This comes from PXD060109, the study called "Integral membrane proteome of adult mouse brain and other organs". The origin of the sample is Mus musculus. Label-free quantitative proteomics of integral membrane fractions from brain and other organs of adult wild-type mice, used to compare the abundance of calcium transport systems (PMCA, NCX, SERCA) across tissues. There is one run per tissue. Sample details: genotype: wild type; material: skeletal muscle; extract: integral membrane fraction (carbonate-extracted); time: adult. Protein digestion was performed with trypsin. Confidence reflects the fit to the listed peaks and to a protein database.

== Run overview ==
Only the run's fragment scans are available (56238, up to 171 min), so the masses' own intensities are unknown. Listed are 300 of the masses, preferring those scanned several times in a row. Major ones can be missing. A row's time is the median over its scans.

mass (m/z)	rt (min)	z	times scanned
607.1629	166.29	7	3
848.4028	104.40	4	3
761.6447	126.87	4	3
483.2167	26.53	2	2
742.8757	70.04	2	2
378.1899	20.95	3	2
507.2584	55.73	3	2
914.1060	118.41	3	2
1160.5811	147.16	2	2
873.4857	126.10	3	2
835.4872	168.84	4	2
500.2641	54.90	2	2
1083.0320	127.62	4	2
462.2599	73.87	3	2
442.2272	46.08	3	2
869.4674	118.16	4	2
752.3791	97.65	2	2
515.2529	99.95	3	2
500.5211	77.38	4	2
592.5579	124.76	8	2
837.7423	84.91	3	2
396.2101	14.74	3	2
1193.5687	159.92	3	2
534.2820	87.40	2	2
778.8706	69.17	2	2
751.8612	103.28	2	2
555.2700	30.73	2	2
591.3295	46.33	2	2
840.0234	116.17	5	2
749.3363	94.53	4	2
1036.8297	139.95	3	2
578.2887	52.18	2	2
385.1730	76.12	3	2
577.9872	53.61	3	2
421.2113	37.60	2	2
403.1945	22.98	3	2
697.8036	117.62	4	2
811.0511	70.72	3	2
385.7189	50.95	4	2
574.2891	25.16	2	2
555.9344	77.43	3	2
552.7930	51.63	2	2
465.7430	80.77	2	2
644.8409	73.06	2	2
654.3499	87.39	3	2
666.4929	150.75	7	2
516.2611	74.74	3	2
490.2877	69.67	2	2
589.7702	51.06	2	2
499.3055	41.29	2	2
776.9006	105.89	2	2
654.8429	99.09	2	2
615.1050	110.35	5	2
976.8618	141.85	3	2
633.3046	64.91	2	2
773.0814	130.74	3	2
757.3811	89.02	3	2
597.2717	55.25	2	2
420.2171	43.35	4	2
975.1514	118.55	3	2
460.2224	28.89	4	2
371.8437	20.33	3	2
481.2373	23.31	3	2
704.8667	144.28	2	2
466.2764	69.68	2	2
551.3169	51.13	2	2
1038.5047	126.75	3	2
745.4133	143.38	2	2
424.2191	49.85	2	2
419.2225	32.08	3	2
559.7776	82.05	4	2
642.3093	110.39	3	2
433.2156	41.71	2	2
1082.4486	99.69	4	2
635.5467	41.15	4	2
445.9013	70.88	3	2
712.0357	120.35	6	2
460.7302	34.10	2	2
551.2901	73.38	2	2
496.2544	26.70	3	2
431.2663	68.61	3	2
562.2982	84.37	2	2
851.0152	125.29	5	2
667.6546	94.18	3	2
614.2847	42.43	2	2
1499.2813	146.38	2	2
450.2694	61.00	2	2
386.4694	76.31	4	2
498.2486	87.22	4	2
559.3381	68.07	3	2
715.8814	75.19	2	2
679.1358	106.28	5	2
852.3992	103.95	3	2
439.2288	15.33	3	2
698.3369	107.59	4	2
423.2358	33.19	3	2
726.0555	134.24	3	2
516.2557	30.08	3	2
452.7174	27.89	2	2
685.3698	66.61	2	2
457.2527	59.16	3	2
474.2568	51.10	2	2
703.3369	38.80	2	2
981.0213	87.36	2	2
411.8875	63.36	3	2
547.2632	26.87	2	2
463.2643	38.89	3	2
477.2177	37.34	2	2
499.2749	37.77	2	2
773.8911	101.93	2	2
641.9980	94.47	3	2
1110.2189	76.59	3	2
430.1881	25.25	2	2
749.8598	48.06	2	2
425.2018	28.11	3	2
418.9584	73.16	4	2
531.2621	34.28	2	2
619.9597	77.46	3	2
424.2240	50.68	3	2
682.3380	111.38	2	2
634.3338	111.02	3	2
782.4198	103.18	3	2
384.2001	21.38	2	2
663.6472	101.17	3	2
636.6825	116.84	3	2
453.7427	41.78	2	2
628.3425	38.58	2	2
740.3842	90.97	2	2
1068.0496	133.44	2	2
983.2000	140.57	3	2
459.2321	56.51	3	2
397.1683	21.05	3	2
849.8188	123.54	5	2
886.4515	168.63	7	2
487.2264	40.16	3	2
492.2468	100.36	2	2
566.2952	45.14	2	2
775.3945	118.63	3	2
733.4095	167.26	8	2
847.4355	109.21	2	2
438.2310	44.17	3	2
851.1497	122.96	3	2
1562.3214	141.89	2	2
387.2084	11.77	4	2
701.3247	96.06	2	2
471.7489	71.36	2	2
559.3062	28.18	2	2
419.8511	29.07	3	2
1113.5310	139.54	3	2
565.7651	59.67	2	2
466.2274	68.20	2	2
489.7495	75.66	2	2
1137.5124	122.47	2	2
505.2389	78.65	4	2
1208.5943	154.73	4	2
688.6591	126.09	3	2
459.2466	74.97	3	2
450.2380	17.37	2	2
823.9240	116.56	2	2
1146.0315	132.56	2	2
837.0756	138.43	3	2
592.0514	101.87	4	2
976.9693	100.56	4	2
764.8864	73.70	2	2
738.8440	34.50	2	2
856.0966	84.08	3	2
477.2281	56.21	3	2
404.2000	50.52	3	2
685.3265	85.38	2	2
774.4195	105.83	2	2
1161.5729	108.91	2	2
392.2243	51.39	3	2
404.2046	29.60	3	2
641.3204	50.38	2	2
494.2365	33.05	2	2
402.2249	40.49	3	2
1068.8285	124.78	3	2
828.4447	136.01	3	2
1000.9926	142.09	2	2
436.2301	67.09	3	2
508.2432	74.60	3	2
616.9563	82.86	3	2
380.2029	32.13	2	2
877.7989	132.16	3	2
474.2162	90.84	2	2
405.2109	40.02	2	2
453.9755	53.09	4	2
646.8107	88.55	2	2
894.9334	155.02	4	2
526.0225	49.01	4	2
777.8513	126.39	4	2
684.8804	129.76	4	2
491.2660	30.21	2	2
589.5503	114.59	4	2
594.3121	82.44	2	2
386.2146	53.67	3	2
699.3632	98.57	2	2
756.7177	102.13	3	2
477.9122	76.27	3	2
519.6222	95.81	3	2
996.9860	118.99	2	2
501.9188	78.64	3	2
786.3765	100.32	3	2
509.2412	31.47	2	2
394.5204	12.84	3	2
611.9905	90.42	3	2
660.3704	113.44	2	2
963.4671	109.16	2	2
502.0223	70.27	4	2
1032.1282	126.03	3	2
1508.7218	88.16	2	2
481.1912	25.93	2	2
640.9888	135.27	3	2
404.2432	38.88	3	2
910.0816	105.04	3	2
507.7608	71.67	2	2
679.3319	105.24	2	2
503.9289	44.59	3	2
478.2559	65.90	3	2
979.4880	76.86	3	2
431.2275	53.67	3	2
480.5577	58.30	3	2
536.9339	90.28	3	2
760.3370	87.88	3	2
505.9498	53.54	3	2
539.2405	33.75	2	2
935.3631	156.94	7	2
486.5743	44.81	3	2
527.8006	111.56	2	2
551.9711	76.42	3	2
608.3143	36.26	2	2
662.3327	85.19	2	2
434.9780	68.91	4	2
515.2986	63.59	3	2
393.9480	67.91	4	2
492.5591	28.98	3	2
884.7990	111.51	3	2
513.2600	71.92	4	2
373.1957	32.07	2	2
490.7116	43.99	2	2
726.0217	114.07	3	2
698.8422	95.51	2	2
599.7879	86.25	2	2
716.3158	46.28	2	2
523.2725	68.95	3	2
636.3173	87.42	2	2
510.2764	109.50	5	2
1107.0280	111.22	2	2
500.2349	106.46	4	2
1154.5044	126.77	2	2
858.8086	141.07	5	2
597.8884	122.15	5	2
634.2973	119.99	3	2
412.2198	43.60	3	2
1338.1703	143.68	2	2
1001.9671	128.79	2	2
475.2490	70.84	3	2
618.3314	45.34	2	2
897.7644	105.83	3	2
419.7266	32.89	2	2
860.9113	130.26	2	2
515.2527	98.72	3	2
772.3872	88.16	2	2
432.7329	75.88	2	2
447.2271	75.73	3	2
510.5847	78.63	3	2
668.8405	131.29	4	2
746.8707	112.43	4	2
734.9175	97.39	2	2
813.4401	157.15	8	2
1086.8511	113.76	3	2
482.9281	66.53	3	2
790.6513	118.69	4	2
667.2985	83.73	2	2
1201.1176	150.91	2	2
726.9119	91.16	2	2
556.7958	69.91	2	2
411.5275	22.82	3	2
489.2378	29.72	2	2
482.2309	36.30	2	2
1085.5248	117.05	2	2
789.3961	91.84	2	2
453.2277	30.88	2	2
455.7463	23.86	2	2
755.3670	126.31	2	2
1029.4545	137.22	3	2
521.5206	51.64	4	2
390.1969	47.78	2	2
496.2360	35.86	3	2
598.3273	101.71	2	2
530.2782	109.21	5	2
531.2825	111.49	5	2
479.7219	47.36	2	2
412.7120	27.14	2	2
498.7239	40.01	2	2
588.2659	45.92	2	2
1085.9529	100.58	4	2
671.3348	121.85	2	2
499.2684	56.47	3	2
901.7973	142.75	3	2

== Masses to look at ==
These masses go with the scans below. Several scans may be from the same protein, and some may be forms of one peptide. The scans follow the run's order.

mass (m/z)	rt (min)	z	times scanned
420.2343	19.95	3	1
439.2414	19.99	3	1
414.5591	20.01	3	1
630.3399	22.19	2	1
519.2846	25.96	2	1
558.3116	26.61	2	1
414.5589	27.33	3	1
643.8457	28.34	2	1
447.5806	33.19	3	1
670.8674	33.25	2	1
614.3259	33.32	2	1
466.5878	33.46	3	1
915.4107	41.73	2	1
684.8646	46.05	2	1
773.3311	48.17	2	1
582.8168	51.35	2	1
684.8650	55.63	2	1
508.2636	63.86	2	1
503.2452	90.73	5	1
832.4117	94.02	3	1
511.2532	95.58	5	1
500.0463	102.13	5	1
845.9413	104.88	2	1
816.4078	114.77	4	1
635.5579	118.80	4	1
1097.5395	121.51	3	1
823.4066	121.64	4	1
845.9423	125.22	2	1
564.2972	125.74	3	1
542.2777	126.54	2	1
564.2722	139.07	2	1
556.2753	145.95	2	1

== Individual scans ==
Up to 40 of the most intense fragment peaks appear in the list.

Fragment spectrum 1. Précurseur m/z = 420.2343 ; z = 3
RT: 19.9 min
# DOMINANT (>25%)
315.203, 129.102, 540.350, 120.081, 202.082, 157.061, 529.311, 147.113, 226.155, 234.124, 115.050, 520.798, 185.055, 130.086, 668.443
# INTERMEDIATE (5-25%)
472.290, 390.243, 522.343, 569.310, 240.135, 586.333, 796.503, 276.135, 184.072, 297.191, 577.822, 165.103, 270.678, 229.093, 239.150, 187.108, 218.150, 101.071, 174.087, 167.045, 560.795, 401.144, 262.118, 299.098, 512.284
Peptide call: SNNFQKPKPAK
Estimated confidence: very strong
Labelled peaks:
immonium Q: 101.071
immonium F: 120.081
y1-H2O: 129.102
y1-NH3: 130.086
y1: 147.113
a2: 174.087
b2-H2O: 184.072
b2-NH3: 185.055
b2: 202.082
y2: 218.150
internal KP: 226.155
internal NN: 229.093
internal NF-CO: 234.124
internal NF: 262.118
y5^2+: 270.678
internal FQ: 276.135
y3-H2O: 297.191
b3-NH3: 299.098
y3: 315.203
y7-NH3^2+: 390.243
y8^2+: 472.290
y9-NH3^2+: 520.798
y9^2+: 529.311
y5: 540.350
y10-NH3^2+: 577.822
y10^2+: 586.333
y6: 668.443
y7: 796.503

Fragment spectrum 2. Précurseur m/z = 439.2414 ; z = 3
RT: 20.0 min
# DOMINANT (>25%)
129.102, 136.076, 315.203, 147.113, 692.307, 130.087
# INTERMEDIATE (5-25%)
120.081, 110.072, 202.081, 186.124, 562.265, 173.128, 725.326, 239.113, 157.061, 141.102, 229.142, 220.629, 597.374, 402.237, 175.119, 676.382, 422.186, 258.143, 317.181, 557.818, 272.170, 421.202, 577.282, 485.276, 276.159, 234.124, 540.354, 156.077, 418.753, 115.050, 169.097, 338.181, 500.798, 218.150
Against scan 1, this peptide measures about 57.02 Da heavier. The peaks in common include that scan's b2, y1, y2 and y3. Shifted by that mass, divided by the ion's charge: scan 1's y5 to 597.374, y8^2+ to 500.798, y9^2+ to 557.818.
Peptide call: SNNFQKPK(+57.02)PAK
Estimated confidence: weak
Not ruled out: SNNFQK(+57.02)PKPAK (very weak)
The site of the modification is ambiguous.
Labelled peaks, assuming the first:
immonium F: 120.081
y1-H2O: 129.102
y1-NH3: 130.087
y1: 147.113
b2: 202.081
y2: 218.150
y3: 315.203
y7-NH3^2+: 418.753
y8^2+: 500.798
y9^2+: 557.818
y5: 597.374

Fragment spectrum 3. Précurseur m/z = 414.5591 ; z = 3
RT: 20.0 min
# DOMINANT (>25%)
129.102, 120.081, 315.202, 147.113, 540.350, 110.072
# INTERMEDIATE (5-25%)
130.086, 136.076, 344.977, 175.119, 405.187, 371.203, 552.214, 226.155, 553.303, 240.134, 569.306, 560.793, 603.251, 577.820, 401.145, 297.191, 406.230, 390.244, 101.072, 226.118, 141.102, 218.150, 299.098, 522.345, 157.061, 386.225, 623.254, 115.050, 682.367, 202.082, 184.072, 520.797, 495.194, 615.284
Compared with scan 1, the neutral mass is about 17.03 Da lighter. The peaks in common include scan 1's b2, y1, y2, y3 and y5. Shifted by that mass, divided by the ion's charge: scan 1's y9^2+ to 520.797, y10^2+ to 577.820.
Peptide call: SNNFQ(-17.03)KPKPAK
Estimated confidence: weak
Not ruled out: SNN(-17.03)FQKPKPAK (very weak)
The site of the modification is ambiguous.
Labelled peaks, assuming the first:
immonium F: 120.081
y1-H2O: 129.102
y1-NH3: 130.086
y1: 147.113
b2-H2O: 184.072
b2: 202.082
y2: 218.150
y3-H2O: 297.191
b3-NH3: 299.098
y3: 315.202
y7^2+: 390.244
y9^2+: 520.797
y5: 540.350
y10-NH3^2+: 569.306
y10^2+: 577.820

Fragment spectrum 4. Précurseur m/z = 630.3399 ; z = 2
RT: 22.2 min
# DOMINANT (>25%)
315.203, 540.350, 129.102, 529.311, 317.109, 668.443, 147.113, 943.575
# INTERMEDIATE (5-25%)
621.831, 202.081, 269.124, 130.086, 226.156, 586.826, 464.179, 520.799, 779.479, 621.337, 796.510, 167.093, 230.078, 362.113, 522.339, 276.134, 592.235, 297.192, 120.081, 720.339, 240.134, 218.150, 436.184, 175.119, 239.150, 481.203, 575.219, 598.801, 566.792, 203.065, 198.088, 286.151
Against scan 1, the neutral mass is about 0.98 Da heavier. The peaks in common include scan 1's y1, y2, y3, y5, y6, y7 and y9^2+. Moved by the same mass, divided by the ion's charge: scan 1's b2 to 203.065, y10^2+ to 586.826.
Peptide call: SN(+0.98)NFQKPKPAK
Estimated confidence: strong
Labelled peaks:
immonium F: 120.081
y1-H2O: 129.102
y1-NH3: 130.086
y1: 147.113
internal N(+0.98)N-CO: 202.081
b2: 203.065
y2: 218.150
internal KP: 226.156
internal N(+0.98)N: 230.078
internal FQ: 276.134
y3-H2O: 297.192
y3: 315.203
b3: 317.109
a4: 436.184
b4: 464.179
y9-NH3^2+: 520.799
y9^2+: 529.311
y5: 540.350
y10^2+: 586.826
b5: 592.235
prec-H2O^2+: 621.337
prec-NH3^2+: 621.831
y6: 668.443
b6: 720.339
y7-NH3: 779.479
y7: 796.510
y8: 943.575

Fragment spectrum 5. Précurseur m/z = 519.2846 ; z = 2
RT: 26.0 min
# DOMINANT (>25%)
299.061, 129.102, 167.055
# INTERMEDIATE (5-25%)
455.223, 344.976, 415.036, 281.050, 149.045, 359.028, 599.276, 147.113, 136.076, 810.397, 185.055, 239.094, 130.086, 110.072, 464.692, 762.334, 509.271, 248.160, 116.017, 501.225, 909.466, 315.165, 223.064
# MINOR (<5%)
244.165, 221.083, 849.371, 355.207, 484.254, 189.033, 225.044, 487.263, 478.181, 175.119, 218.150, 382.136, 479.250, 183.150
Peptide call: KVGNEYVTK
Estimated confidence: strong
Labelled peaks:
y1-H2O: 129.102
y1-NH3: 130.086
immonium Y: 136.076
y1: 147.113
y2: 248.160
y7: 810.397
y8: 909.466

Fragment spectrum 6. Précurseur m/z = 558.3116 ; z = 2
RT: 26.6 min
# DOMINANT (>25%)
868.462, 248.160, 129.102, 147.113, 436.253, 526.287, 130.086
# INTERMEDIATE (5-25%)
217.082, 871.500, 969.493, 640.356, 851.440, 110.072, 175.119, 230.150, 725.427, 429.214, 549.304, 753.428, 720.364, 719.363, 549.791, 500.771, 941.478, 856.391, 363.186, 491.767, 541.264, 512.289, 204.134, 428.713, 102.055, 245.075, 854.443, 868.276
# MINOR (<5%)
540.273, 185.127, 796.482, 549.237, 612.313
Peptide call: RINQQLDTK
Estimated confidence: very strong
Labelled peaks:
y1-H2O: 129.102
y1-NH3: 130.086
y1: 147.113
internal DT: 217.082
y2-H2O: 230.150
y2: 248.160
y3: 363.186
b4: 512.289
prec-H2O^2+: 549.304
prec-NH3^2+: 549.791
b5: 640.356
b6: 753.428
b7-NH3: 851.440
b7: 868.462
b8: 969.493

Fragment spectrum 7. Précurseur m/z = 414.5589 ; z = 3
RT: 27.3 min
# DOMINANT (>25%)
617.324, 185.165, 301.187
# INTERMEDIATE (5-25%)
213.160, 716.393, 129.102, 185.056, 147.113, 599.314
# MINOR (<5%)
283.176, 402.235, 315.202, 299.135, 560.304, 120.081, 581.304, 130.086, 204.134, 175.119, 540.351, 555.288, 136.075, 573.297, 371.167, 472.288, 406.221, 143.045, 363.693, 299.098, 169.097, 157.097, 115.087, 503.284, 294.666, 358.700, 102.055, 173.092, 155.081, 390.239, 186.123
Peptide call: SN(-17.03)NFQKPKPAK
Estimated confidence: very weak
Not ruled out: SNN(-17.03)FQKPKPAK (very weak)
The site of the modification is ambiguous.
Labelled peaks, assuming the first:
immonium F: 120.081
y1-H2O: 129.102
y1-NH3: 130.086
y1: 147.113
b2: 185.056
b3: 299.098
y3: 315.202
y7-NH3^2+: 390.239
y8^2+: 472.288
y5: 540.351

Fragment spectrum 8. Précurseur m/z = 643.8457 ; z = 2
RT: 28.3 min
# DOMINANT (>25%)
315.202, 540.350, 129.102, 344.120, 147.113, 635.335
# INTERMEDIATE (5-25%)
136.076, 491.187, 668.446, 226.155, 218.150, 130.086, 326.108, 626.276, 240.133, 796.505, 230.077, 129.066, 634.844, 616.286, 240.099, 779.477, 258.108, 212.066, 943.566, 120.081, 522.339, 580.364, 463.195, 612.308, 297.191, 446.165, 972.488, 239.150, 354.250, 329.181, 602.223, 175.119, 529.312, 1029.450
Relative to scan 1, this peptide measures about 28.00 Da heavier. The peaks in common include scan 1's y1, y2, y3, y5, y6, y7 and y9^2+. Moved by the same mass: that scan's b2 to 230.077.
Peptide call: (+27.99)-SNNFQKPKPAK
Estimated confidence: strong
Labelled peaks:
immonium F: 120.081
y1-H2O: 129.102
y1-NH3: 130.086
y1: 147.113
b2-H2O: 212.066
y2: 218.150
internal KP: 226.155
b2: 230.077
y3-H2O: 297.191
y3: 315.202
b3-H2O: 326.108
b3: 344.120
internal KPK: 354.250
a4: 463.195
b4: 491.187
y9^2+: 529.312
y5: 540.350
b5-NH3: 602.223
prec-H2O^2+: 634.844
prec-NH3^2+: 635.335
y6: 668.446
y7-NH3: 779.477
y7: 796.505
y8: 943.566
b8: 972.488

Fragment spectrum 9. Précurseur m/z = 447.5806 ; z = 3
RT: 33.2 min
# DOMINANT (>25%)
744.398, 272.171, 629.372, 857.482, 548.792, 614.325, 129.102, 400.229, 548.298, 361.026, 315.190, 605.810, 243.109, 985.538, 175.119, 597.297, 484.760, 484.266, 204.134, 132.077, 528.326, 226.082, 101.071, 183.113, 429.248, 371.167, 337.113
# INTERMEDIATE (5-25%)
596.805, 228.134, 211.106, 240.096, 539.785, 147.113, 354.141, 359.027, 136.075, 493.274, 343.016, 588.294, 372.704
Peptide call: INQQLDTKQPR
Estimated confidence: very strong
Labelled peaks:
immonium Q: 101.071
y1: 175.119
b2-NH3: 211.106
b2: 228.134
internal NQ: 243.109
y2: 272.171
y5^2+: 315.190
internal NQQ: 371.167
y6^2+: 372.704
y3: 400.229
y7^2+: 429.248
y8-H2O^2+: 484.266
y8-NH3^2+: 484.760
y8^2+: 493.274
y4: 528.326
y9-H2O^2+: 548.298
y9-NH3^2+: 548.792
y10-NH3^2+: 605.810
y10^2+: 614.325
y5: 629.372
y6: 744.398
y7: 857.482
y8: 985.538

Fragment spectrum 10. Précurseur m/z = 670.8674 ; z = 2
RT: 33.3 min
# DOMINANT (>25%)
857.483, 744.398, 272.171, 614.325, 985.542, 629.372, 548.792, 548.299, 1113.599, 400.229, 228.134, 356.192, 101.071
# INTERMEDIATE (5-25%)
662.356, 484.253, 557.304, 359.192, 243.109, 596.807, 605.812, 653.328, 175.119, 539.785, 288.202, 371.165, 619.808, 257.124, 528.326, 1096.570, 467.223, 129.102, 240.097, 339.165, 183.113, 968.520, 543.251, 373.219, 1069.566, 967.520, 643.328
The same neutral mass as scan 9, in a different charge state and at about the same time. Shared peaks include scan 9's y2, y3, y4, y5, y6, y7, y8 and y10^2+.
Peptide call: INQQLDTKQPR
Estimated confidence: very strong
Labelled peaks:
immonium Q: 101.071
y1: 175.119
b2: 228.134
internal NQ: 243.109
internal QQ: 257.124
y2: 272.171
b3-NH3: 339.165
b3: 356.192
internal NQQ: 371.165
y3: 400.229
b4-NH3: 467.223
b4: 484.253
y4: 528.326
y9-H2O^2+: 548.299
y9-NH3^2+: 548.792
y9^2+: 557.304
y10-NH3^2+: 605.812
y10^2+: 614.325
y5: 629.372
prec-NH3^2+: 662.356
y6: 744.398
y7: 857.483
y8-NH3: 968.520
y8: 985.542
b9: 1069.566
y9-NH3: 1096.570
y9: 1113.599

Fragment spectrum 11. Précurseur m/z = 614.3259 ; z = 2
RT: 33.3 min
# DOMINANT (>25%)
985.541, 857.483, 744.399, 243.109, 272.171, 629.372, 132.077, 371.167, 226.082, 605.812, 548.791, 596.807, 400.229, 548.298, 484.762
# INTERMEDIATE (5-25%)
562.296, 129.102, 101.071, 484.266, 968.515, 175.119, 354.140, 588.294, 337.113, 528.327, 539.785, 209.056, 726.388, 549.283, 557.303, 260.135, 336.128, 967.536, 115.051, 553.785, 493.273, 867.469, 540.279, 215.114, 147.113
Against scan 9, the neutral mass is about 113.08 Da lighter. Recurring here: that scan's y2, y3, y4, y5, y6, y7, y8 and y8^2+.
Peptide call: NQQLDTKQPR
Estimated confidence: very strong
Labelled peaks:
immonium Q: 101.071
y1: 175.119
a2: 215.114
b2-NH3: 226.082
b2: 243.109
y2: 272.171
b3-NH3: 354.140
b3: 371.167
y3: 400.229
y8-H2O^2+: 484.266
y8-NH3^2+: 484.762
y8^2+: 493.273
y4: 528.327
y9-H2O^2+: 548.298
y9-NH3^2+: 548.791
y9^2+: 557.303
prec-NH3^2+: 605.812
y5: 629.372
y6-H2O: 726.388
y6: 744.399
y7: 857.483
y8-H2O: 967.536
y8-NH3: 968.515
y8: 985.541

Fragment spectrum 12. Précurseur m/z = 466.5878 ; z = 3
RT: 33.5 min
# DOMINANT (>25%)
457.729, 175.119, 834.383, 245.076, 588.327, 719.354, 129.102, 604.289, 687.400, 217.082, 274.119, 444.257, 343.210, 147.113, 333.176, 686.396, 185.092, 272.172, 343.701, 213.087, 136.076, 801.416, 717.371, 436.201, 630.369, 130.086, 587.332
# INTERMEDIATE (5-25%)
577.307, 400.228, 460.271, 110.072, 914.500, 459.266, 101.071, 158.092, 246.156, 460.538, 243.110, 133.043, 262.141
Against scan 10, this peptide measures about 57.02 Da heavier. Shared peaks include scan 10's y1, y2 and y3. Moved by the same mass: scan 10's y5 to 686.396, y6 to 801.416, y7 to 914.500.
Peptide call: INQQLDTK(+57.02)QPR
Estimated confidence: moderate
Labelled peaks:
immonium Q: 101.071
y1-NH3: 158.092
y1: 175.119
y2: 272.172
y5^2+: 343.701
y3: 400.228
y9-NH3^2+: 577.307
y5: 686.396
y6: 801.416
y7: 914.500

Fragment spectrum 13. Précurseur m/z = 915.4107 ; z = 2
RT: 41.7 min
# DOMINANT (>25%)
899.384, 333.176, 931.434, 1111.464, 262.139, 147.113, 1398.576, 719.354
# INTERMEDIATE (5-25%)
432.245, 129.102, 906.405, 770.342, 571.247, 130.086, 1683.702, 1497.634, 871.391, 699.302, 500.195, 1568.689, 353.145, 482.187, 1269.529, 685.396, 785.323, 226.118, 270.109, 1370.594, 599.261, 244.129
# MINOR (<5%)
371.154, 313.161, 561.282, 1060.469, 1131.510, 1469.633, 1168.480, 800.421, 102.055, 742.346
Peptide call: (+27.99)-QREEQAEPDGTEVADK
Estimated confidence: strong
Labelled peaks:
immonium E: 102.055
y1-H2O: 129.102
y1-NH3: 130.086
y1: 147.113
y2-H2O: 244.129
y2: 262.139
internal PDG: 270.109
b2: 313.161
y3: 333.176
internal PDGT: 371.154
y4: 432.245
internal PDGTE: 500.195
y5: 561.282
b4: 571.247
b5: 699.302
y7: 719.354
a6: 742.346
b6: 770.342
a7: 871.391
b7: 899.384
prec-H2O^2+: 906.405
y9: 931.434
y10: 1060.469
b9: 1111.464
y11: 1131.510
b10: 1168.480
b11: 1269.529
y13-H2O: 1370.594
b12: 1398.576
b13: 1497.634
b14: 1568.689
b15: 1683.702

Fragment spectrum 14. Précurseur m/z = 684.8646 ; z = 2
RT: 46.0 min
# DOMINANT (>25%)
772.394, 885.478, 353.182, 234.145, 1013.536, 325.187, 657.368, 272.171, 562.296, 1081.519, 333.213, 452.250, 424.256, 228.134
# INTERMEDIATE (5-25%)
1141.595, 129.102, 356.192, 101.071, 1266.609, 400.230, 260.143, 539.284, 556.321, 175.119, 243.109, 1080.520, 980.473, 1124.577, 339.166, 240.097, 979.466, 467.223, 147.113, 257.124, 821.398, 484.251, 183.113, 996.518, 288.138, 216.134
Compared with scan 10, this peptide measures about 27.99 Da heavier. Shared peaks include scan 10's b2, b3, b4, y1, y2 and y3. Moved by the same mass: that scan's y4 to 556.321, y5 to 657.368, y6 to 772.394, y7 to 885.478, y8 to 1013.536.
Peptide call: INQQLDTK(+27.99)QPR
Estimated confidence: strong
Labelled peaks:
immonium Q: 101.071
y1: 175.119
b2: 228.134
internal NQ: 243.109
internal QQ: 257.124
y2: 272.171
b3-NH3: 339.166
b3: 356.192
y3: 400.230
b4-NH3: 467.223
b4: 484.251
y4: 556.321
y9-H2O^2+: 562.296
y5: 657.368
y6: 772.394
y7: 885.478
y8-NH3: 996.518
y8: 1013.536
y9-NH3: 1124.577
y9: 1141.595

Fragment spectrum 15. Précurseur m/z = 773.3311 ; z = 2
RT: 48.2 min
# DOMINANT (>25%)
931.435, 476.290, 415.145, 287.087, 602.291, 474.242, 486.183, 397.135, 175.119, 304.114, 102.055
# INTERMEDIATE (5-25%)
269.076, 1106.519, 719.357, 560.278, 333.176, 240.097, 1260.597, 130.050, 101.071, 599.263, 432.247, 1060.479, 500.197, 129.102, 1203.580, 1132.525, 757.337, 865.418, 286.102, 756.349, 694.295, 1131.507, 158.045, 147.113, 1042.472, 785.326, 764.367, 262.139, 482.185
Relative to scan 13, the neutral mass is about 284.16 Da lighter. Recurring here: scan 13's y1, y2, y3, y4, y7, y9, y10 and y11. Moved by the same mass: scan 13's b4 to 287.087 (b2 here), b5 to 415.145 (b3 here), b6 to 486.183 (b4 here).
Peptide call: (+27.99)-EEQAEPDGTEVADK
Estimated confidence: strong
Labelled peaks:
immonium Q: 101.071
immonium E: 102.055
y1-H2O: 129.102
a1: 130.050
y1: 147.113
b1: 158.045
y2: 262.139
b2-H2O: 269.076
b2: 287.087
y3: 333.176
b3-H2O: 397.135
b3: 415.145
y4: 432.247
b4: 486.183
internal PDGTE: 500.197
internal PDGTEV: 599.263
y7: 719.357
y9: 931.435
y10-H2O: 1042.472
y10: 1060.479
y11: 1131.507

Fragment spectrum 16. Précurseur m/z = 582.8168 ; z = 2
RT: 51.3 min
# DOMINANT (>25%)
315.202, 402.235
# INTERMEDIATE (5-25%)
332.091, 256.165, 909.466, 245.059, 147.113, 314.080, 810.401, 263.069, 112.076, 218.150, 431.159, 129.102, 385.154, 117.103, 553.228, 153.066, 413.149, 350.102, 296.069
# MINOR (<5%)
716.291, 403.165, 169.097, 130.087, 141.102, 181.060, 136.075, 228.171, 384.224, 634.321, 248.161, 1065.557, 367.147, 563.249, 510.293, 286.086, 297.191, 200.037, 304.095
Relative to scan 5, this peptide measures about 127.06 Da heavier. Shared peaks include scan 5's y1, y2, y7 and y8.
Peptide call: VK(+27.99)VGNEYVTK
Estimated confidence: moderate
Not ruled out: (+27.99)-VKVGNEYVTK (very weak)
The site of the modification is ambiguous.
Labelled peaks, assuming the first:
y1-H2O: 129.102
y1-NH3: 130.087
immonium Y: 136.075
y1: 147.113
a2: 228.171
y2: 248.161
b2: 256.165
y4: 510.293
y7: 810.401
y8: 909.466
y9: 1065.557

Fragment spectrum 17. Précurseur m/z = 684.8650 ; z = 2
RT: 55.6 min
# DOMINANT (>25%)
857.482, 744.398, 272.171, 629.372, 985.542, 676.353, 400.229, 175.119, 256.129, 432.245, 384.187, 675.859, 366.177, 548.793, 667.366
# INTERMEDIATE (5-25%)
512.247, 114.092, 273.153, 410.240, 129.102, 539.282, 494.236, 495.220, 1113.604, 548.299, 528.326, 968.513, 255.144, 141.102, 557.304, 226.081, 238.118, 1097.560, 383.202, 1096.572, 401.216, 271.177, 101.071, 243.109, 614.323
The same precursor as scan 14, but 10 min later. A modification may sit on another residue here, which would move the fragments between the two sites. Shared peaks include that scan's y1, y2 and y3.
Peptide call: (+27.99)-INQQLDTKQPR
Estimated confidence: strong
Labelled peaks:
immonium Q: 101.071
a1: 114.092
y1: 175.119
b2-H2O: 238.118
internal NQ: 243.109
y2-NH3: 255.144
b2: 256.129
y2: 272.171
b3-H2O: 366.177
y3-NH3: 383.202
b3: 384.187
y3: 400.229
b4-H2O: 494.236
b4-NH3: 495.220
b4: 512.247
y4: 528.326
y9-H2O^2+: 548.299
y9-NH3^2+: 548.793
y9^2+: 557.304
y10^2+: 614.323
y5: 629.372
prec-H2O^2+: 675.859
prec-NH3^2+: 676.353
y6: 744.398
y7: 857.482
y8-NH3: 968.513
y8: 985.542
y9-NH3: 1096.572
b9: 1097.560
y9: 1113.604

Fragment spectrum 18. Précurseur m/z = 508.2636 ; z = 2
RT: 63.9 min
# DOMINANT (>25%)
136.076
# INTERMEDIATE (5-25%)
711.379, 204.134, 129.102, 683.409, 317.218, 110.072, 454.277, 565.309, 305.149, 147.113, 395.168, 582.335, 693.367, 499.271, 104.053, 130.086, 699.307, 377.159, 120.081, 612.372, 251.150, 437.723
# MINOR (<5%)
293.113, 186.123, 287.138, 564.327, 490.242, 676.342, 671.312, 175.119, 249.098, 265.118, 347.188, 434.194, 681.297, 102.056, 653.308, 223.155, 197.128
Peptide call: (+27.99)-LYEQHLGK
Estimated confidence: strong
Labelled peaks:
immonium E: 102.056
immonium H: 110.072
y1-H2O: 129.102
y1-NH3: 130.086
immonium Y: 136.076
y1: 147.113
y2-H2O: 186.123
y2: 204.134
internal HL-CO: 223.155
internal HL: 251.150
internal YE-CO: 265.118
b2-H2O: 287.138
internal YE: 293.113
b2: 305.149
y3: 317.218
y6-H2O^2+: 347.188
internal EQH-H2O: 377.159
internal EQH: 395.168
b3: 434.194
y7^2+: 437.723
y4: 454.277
y5-NH3: 565.309
y5: 582.335
a5: 671.312
b5-H2O: 681.297
y6-H2O: 693.367
b5: 699.307
y6: 711.379

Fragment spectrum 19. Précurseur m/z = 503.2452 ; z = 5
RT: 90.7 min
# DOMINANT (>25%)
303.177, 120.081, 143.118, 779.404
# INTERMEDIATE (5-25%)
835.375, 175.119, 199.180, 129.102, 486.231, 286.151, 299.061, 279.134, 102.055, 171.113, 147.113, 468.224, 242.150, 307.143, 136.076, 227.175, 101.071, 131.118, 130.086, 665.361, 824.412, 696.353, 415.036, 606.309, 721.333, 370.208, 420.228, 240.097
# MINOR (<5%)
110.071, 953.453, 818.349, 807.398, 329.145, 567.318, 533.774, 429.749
Peptide call: LQQFFN(+0.98)HHM(+15.99)FVLEQEEYKK
Estimated confidence: moderate
Labelled peaks:
immonium Q: 101.071
immonium E: 102.055
immonium H: 110.071
immonium F: 120.081
y1-H2O: 129.102
y1-NH3: 130.086
immonium Y: 136.076
y1: 147.113
b2: 242.150
b3: 370.208
y7-H2O^2+: 468.224
y8^2+: 533.774
y4: 567.318
y5: 696.353
y6: 824.412
y7: 953.453

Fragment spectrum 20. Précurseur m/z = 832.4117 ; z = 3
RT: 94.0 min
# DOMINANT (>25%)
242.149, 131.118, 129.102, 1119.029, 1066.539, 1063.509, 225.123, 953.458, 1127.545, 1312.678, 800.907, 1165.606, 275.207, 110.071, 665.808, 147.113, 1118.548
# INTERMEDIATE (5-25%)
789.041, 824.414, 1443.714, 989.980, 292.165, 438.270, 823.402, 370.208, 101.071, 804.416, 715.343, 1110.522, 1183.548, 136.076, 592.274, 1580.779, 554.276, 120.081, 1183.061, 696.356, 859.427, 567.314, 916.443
Peptide call: LQQFFNHHMFVLEQEEYKK
Estimated confidence: very strong
Labelled peaks:
immonium Q: 101.071
immonium H: 110.071
immonium F: 120.081
y1-H2O: 129.102
immonium Y: 136.076
y1: 147.113
b2-NH3: 225.123
b2: 242.149
y2: 275.207
internal YK: 292.165
b3: 370.208
y3: 438.270
y4: 567.314
b9^2+: 592.274
b10^2+: 665.808
y5: 696.356
b11^2+: 715.343
y6: 824.414
y13^2+: 859.427
y14^2+: 916.443
y7: 953.458
y15^2+: 989.980
y16^2+: 1063.509
y8: 1066.539
y17-H2O^2+: 1118.548
y17-NH3^2+: 1119.029
y17^2+: 1127.545
y9: 1165.606
y18-NH3^2+: 1183.061
b9: 1183.548
y10: 1312.678
y11: 1443.714
y12: 1580.779

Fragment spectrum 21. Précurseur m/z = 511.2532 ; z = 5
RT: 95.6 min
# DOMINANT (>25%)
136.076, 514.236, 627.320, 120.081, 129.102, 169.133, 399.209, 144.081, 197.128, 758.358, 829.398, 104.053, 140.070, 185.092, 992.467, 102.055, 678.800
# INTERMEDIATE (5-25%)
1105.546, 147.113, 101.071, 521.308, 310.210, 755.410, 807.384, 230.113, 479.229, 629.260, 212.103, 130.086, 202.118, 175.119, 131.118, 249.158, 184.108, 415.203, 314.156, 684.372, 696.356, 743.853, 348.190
Peptide call: LQQFFNH(+57.02)HMFVLEQEEYKK
Estimated confidence: very weak
Not ruled out: LQQFFNHH(+57.02)MFVLEQEEYKK (very weak); (+57.02)-LQQFFNHHMFVLEQEEYKK (very weak)
The site of the modification is ambiguous.
Labelled peaks, assuming the first:
immonium Q: 101.071
immonium E: 102.055
immonium M: 104.053
immonium F: 120.081
y1-H2O: 129.102
y1-NH3: 130.086
immonium Y: 136.076
y1: 147.113
y5: 696.356
b11^2+: 743.853
y6-NH3: 807.384

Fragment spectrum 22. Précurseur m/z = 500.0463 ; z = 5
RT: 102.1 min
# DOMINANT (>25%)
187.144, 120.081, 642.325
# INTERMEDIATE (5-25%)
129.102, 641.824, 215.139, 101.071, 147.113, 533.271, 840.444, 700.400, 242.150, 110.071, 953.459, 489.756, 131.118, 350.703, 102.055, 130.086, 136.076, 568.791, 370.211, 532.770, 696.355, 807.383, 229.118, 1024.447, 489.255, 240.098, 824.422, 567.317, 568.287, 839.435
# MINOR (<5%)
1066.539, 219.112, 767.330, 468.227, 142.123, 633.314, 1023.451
Against scan 20, this peptide measures about 0.98 Da heavier. Recurring here: that scan's b2, b3, y1, y4, y5, y6, y7 and y8.
Peptide call: LQQFFN(+0.98)HHMFVLEQEEYKK
Estimated confidence: moderate
Labelled peaks:
immonium Q: 101.071
immonium E: 102.055
immonium H: 110.071
immonium F: 120.081
y1-H2O: 129.102
y1-NH3: 130.086
immonium Y: 136.076
y1: 147.113
b2: 242.150
b3: 370.211
y7-H2O^2+: 468.227
y4: 567.317
y5: 696.355
y6-NH3: 807.383
y6: 824.422
y7: 953.459
y8: 1066.539

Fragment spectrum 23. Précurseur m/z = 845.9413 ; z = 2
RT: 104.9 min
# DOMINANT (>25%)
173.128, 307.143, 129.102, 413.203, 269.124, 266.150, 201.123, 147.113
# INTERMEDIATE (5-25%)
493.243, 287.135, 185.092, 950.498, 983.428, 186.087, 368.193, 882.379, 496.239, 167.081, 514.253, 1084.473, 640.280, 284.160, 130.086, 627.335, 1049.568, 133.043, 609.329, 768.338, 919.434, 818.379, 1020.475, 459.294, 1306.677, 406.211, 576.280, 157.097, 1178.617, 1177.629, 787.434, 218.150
Peptide call: GQTVQQVYNS(+27.99)VGALAK
Estimated confidence: strong
Labelled peaks:
y1-H2O: 129.102
y1-NH3: 130.086
y1: 147.113
b2: 186.087
y2-NH3: 201.123
y2: 218.150
b3-H2O: 269.124
b3: 287.135
b4-H2O: 368.193
y5: 459.294
y8: 787.434
y9: 950.498
y10: 1049.568
y11: 1177.629

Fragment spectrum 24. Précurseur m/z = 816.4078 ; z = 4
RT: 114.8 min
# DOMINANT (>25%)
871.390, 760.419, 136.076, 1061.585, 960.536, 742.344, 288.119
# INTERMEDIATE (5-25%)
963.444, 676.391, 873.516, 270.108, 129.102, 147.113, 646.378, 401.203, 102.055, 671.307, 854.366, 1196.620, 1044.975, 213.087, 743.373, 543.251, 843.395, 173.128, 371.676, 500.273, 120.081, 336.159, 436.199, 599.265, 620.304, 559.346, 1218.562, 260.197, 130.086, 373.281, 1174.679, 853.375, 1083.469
Peptide call: QREEQAEPDGTEVADKAAYLTSLNSADLLK
Estimated confidence: very strong
Labelled peaks:
immonium E: 102.055
y1-H2O: 129.102
y1-NH3: 130.086
immonium Y: 136.076
y1: 147.113
internal PD: 213.087
y2: 260.197
internal PDG: 270.108
internal GTE: 288.119
b5^2+: 336.159
b6^2+: 371.676
y3: 373.281
internal TEVA: 401.203
b7^2+: 436.199
b4: 543.251
y5: 559.346
internal PDGTEV: 599.265
y6: 646.378
b5: 671.307
b6: 742.344
y7: 760.419
a7: 843.395
b7-H2O: 853.375
b7-NH3: 854.366
b7: 871.390
y9: 960.536
b18^2+: 963.444
b19^2+: 1044.975
y10: 1061.585
b9: 1083.469
y23^2+: 1196.620

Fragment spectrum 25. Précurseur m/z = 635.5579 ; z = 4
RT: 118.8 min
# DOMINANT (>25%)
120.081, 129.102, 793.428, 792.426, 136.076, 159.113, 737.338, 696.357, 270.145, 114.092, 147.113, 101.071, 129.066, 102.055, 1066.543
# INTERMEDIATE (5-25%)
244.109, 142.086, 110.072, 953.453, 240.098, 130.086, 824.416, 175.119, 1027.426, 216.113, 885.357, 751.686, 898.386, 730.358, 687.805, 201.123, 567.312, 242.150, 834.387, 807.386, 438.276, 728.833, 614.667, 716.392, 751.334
Compared with scan 20, this peptide measures about 43.99 Da heavier. Recurring here: that scan's y1, y3, y4, y5, y6, y7 and y8. Shifted by that mass, divided by the ion's charge: scan 20's b10^2+ to 687.805, b11^2+ to 737.338.
Peptide call: (+27.99)-LQQFFNHHM(+15.99)FVLEQEEYKK
Estimated confidence: moderate
Labelled peaks:
immonium Q: 101.071
immonium E: 102.055
immonium H: 110.072
a1: 114.092
immonium F: 120.081
y1-H2O: 129.102
y1-NH3: 130.086
immonium Y: 136.076
b1: 142.086
y1: 147.113
a2: 242.150
b2: 270.145
y3: 438.276
y4: 567.312
b10^2+: 687.805
y5: 696.357
b11-NH3^2+: 728.833
y11^2+: 730.358
b11^2+: 737.338
y6-NH3: 807.386
y6: 824.416
y7: 953.453
y8: 1066.543

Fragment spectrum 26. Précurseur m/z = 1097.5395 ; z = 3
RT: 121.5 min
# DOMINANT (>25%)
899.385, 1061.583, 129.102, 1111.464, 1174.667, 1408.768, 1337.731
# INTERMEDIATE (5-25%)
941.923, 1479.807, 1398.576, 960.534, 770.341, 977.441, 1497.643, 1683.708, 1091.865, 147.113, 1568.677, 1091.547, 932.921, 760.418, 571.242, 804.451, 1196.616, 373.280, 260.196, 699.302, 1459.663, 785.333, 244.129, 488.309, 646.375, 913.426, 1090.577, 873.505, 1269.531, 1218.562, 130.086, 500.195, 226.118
Relative to scan 24, the neutral mass is about 27.99 Da heavier. Recurring here: that scan's y1, y2, y3, y6, y7, y9, y10 and y23^2+. Moved by the same mass: that scan's b4 to 571.242, b5 to 699.302, b6 to 770.341, b7 to 899.385, b9 to 1111.464.
Peptide call: (+27.99)-QREEQAEPDGTEVADKAAYLTSLNSADLLK
Estimated confidence: strong
Labelled peaks:
y1-H2O: 129.102
y1-NH3: 130.086
y1: 147.113
internal DK: 244.129
y2: 260.196
y3: 373.280
y4: 488.309
internal PDGTE: 500.195
b4: 571.242
y6: 646.375
b5: 699.302
y7: 760.418
b6: 770.341
y15^2+: 804.451
y8: 873.505
b7: 899.385
b17-H2O^2+: 932.921
b17^2+: 941.923
y9: 960.534
b18^2+: 977.441
y10: 1061.583
y21^2+: 1090.577
prec-NH3^3+: 1091.865
b9: 1111.464
y11: 1174.667
y23^2+: 1196.616
b11: 1269.531
y12: 1337.731
b12: 1398.576
y13: 1408.768
b27^2+: 1459.663
y14: 1479.807
b13: 1497.643
b14: 1568.677
b15: 1683.708

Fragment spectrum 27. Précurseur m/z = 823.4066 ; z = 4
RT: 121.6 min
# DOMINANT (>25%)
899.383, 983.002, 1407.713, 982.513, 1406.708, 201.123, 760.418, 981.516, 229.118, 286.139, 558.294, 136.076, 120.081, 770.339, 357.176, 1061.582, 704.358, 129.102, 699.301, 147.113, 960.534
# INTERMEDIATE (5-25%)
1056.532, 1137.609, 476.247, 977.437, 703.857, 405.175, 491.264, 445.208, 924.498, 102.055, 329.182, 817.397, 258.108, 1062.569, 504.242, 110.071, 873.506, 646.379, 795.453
Peptide call: (+27.99)-QREEQAEPDGTEVADKAAYLTSLNSADLLK
Estimated confidence: very weak
Labelled peaks:
immonium E: 102.055
y1-H2O: 129.102
immonium Y: 136.076
y1: 147.113
internal VAD: 286.139
y6: 646.379
b5: 699.301
y7: 760.418
b6: 770.339
y15-H2O^2+: 795.453
y8: 873.506
b7: 899.383
y9: 960.534
b18^2+: 977.437
y10: 1061.582

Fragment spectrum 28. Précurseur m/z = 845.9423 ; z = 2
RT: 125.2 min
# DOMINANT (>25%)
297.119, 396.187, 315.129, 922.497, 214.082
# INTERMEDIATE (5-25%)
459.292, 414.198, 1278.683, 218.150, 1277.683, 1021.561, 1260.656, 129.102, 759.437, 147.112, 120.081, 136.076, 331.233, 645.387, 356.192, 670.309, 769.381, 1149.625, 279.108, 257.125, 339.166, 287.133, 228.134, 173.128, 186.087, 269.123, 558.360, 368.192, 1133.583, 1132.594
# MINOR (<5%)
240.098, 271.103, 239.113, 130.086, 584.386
Same precursor as scan 23, but 20 min later. A modification may sit on another residue here, which would move the fragments between the two sites. The peaks in common include scan 23's y1, y2 and y5.
Peptide call: (+27.99)-GQTVQQVYNSVGALAK
Estimated confidence: strong
Labelled peaks:
y1-H2O: 129.102
y1-NH3: 130.086
immonium Y: 136.076
y1: 147.112
a2: 186.087
b2: 214.082
y2: 218.150
internal VQ: 228.134
internal QQ: 257.125
a3: 287.133
b3-H2O: 297.119
b3: 315.129
y3: 331.233
internal VQQ: 356.192
b4-H2O: 396.187
b4: 414.198
y5: 459.292
y6: 558.360
y7: 645.387
b6: 670.309
y8: 759.437
b7: 769.381
y9: 922.497
y10: 1021.561
y11-NH3: 1132.594
y11: 1149.625
y12-NH3: 1260.656
y12: 1277.683
y12 isotope: 1278.683

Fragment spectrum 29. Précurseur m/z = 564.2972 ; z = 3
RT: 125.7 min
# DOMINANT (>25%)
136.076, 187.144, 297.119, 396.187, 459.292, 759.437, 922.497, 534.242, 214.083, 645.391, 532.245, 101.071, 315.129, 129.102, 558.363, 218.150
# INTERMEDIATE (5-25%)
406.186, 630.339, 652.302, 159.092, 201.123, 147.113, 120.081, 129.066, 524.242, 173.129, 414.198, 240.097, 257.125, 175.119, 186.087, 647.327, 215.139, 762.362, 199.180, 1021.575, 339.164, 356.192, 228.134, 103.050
Same neutral mass as scan 28, at another charge. Shared peaks include that scan's y1, y2, y5, y6, y7, y8, y9 and y10.
Peptide call: (+27.99)-GQTVQQVYNSVGALAK
Estimated confidence: strong
Labelled peaks:
immonium Q: 101.071
internal GA: 129.066
y1-H2O: 129.102
immonium Y: 136.076
y1: 147.113
a2: 186.087
y2-NH3: 201.123
b2: 214.083
y2: 218.150
internal VQ: 228.134
internal QQ: 257.125
b3-H2O: 297.119
b3: 315.129
internal VQQ: 356.192
b4-H2O: 396.187
b4: 414.198
y5: 459.292
b5-H2O: 524.242
y6: 558.363
y12-H2O^2+: 630.339
y7: 645.391
b6-H2O: 652.302
y8: 759.437
y9: 922.497
y10: 1021.575

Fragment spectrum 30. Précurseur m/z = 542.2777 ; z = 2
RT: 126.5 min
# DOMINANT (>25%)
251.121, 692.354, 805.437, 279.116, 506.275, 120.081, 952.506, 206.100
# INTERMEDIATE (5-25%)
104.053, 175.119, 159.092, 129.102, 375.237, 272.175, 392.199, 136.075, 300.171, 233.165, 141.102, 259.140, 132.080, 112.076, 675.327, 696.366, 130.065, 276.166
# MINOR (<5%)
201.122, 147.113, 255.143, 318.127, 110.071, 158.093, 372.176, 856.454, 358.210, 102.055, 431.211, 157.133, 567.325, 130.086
Peptide call: MFLWMVTR
Estimated confidence: very strong
Labelled peaks:
immonium M: 104.053
immonium F: 120.081
y1-NH3: 158.093
immonium W: 159.092
y1: 175.119
internal VT: 201.122
a2: 251.121
y2-NH3: 259.140
internal LW-CO: 272.175
y2: 276.166
b2: 279.116
internal LW: 300.171
internal WM: 318.127
y3-NH3: 358.210
y3: 375.237
b3: 392.199
internal LWM: 431.211
y4: 506.275
y5-NH3: 675.327
y5: 692.354
y6: 805.437
y7: 952.506

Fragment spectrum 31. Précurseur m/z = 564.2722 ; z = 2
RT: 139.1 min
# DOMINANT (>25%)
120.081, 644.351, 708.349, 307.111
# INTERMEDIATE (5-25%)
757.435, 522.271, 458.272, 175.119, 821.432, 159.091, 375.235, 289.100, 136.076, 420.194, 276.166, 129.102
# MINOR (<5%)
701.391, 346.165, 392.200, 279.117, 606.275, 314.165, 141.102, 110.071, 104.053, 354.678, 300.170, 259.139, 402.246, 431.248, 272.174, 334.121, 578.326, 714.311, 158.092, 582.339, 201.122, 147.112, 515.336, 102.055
Relative to scan 30, the neutral mass is about 43.99 Da heavier. The peaks in common include scan 30's y1, y2 and y3.
Peptide call: (+27.99)-MFLWM(+15.99)VTR
Estimated confidence: strong
Labelled peaks:
immonium M: 104.053
immonium F: 120.081
y1-NH3: 158.092
immonium W: 159.091
y1: 175.119
internal VT: 201.122
y2-NH3: 259.139
internal LW-CO: 272.174
y2: 276.166
a2: 279.117
b2-H2O: 289.100
internal LW: 300.170
b2: 307.111
internal WM(+15.99): 334.121
y5-NH3^2+: 346.165
y5^2+: 354.678
y3: 375.235
a3: 392.200
b3: 420.194
y4-CH4SO: 458.272
y4: 522.271
b4: 606.275
y5-CH4SO: 644.351
y5: 708.349
y6-CH4SO: 757.435
y6: 821.432

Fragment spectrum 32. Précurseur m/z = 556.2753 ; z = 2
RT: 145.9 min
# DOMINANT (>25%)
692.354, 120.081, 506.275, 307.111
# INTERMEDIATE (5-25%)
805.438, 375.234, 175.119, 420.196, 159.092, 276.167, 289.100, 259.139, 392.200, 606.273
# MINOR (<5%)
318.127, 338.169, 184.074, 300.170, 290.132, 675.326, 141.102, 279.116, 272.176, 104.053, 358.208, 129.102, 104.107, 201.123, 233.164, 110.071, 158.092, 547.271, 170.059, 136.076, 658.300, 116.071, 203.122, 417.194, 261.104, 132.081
Against scan 31, this peptide measures about 15.99 Da lighter. Shared peaks include that scan's b2, b3, b4, y1, y2 and y3. Shifted by that mass: that scan's y4 to 506.275, y5 to 692.354, y6 to 805.438.
Peptide call: (+27.99)-MFLWMVTR
Estimated confidence: strong
Labelled peaks:
immonium M: 104.053
immonium F: 120.081
y1-NH3: 158.092
immonium W: 159.092
y1: 175.119
internal VT: 201.123
y2-NH3: 259.139
internal LW-CO: 272.176
y2: 276.167
a2: 279.116
b2-H2O: 289.100
internal WM-CO: 290.132
internal LW: 300.170
b2: 307.111
internal WM: 318.127
y5-NH3^2+: 338.169
y3-NH3: 358.208
y3: 375.234
a3: 392.200
internal WMV: 417.194
b3: 420.196
y4: 506.275
prec-H2O^2+: 547.271
b4: 606.273
y5-NH3: 675.326
y5: 692.354
y6: 805.438

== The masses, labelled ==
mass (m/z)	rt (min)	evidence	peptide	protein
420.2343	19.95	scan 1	SNNFQKPKPAK	Myh4 (or a close relative)
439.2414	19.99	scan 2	SNNFQKPK(+57.02)PAK (uncertain)	Myh4 (or a close relative), if the peptide is right
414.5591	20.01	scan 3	SNNFQ(-17.03)KPKPAK (uncertain)	Myh4 (or a close relative), if the peptide is right
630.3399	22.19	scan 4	SN(+0.98)NFQKPKPAK	Myh4 (or a close relative)
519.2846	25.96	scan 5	KVGNEYVTK	Myh4 (or a close relative)
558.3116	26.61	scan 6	RINQQLDTK	Myh4 (or a close relative)
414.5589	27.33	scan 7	SN(-17.03)NFQKPKPAK (only a guess)	Myh4 (or a close relative), if the peptide is right
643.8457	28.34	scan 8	(+27.99)-SNNFQKPKPAK	Myh4 (or a close relative)
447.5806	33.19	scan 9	INQQLDTKQPR	Myh4 (or a close relative)
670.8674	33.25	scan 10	INQQLDTKQPR	Myh4 (or a close relative)
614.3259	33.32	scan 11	NQQLDTKQPR	Myh4 (or a close relative)
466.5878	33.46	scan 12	INQQLDTK(+57.02)QPR (uncertain)	Myh4 (or a close relative), if the peptide is right
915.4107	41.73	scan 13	(+27.99)-QREEQAEPDGTEVADK	Myh4 (or a close relative)
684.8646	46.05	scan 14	INQQLDTK(+27.99)QPR	Myh4 (or a close relative)
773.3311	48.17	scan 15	(+27.99)-EEQAEPDGTEVADK	Myh4 (or a close relative)
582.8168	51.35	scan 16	VK(+27.99)VGNEYVTK (site uncertain)	Myh4 (or a close relative)
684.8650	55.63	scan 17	(+27.99)-INQQLDTKQPR	Myh4 (or a close relative)
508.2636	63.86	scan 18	(+27.99)-LYEQHLGK	Myh4 (or a close relative)
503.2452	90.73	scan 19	LQQFFN(+0.98)HHM(+15.99)FVLEQEEYKK (uncertain)	Myh4 (or a close relative), if the peptide is right
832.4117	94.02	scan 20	LQQFFNHHMFVLEQEEYKK	Myh4 (or a close relative)
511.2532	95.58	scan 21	LQQFFNH(+57.02)HMFVLEQEEYKK (only a guess)	Myh4 (or a close relative), if the peptide is right
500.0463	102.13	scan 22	LQQFFN(+0.98)HHMFVLEQEEYKK (uncertain)	Myh4 (or a close relative), if the peptide is right
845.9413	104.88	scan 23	GQTVQQVYNS(+27.99)VGALAK	Myh4 (or a close relative)
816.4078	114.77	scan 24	QREEQAEPDGTEVADKAAYLTSLNSADLLK	Myh4
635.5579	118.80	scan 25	(+27.99)-LQQFFNHHM(+15.99)FVLEQEEYKK (uncertain)	Myh4 (or a close relative), if the peptide is right
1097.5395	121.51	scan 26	(+27.99)-QREEQAEPDGTEVADKAAYLTSLNSADLLK	Myh4
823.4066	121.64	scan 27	(+27.99)-QREEQAEPDGTEVADKAAYLTSLNSADLLK (only a guess)	Myh4, if the peptide is right
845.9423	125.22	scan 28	(+27.99)-GQTVQQVYNSVGALAK	Myh4 (or a close relative)
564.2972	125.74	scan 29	(+27.99)-GQTVQQVYNSVGALAK	Myh4 (or a close relative)
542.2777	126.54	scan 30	MFLWMVTR	Myh4 (or a close relative)
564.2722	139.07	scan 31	(+27.99)-MFLWM(+15.99)VTR	Myh4 (or a close relative)
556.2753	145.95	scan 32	(+27.99)-MFLWMVTR	Myh4 (or a close relative)

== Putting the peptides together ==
- Scans 1, 4, 5, 6, 8, 9, 10, 11, 13, 14, 15, 16, 17, 18, 20, 23, 24, 26, 28, 29, 30, 31 and 32: 13 peptides of Myosin-4 (Myh4, Q5SX39). These scans cover residues 371-400, 407-432, 438-456, 488-506 and 555-573 of its 1939 residues. 12 of the peptides could also come from a close relative. Scans 2, 3, 7, 12, 19, 21, 22, 25 and 27 may belong here too.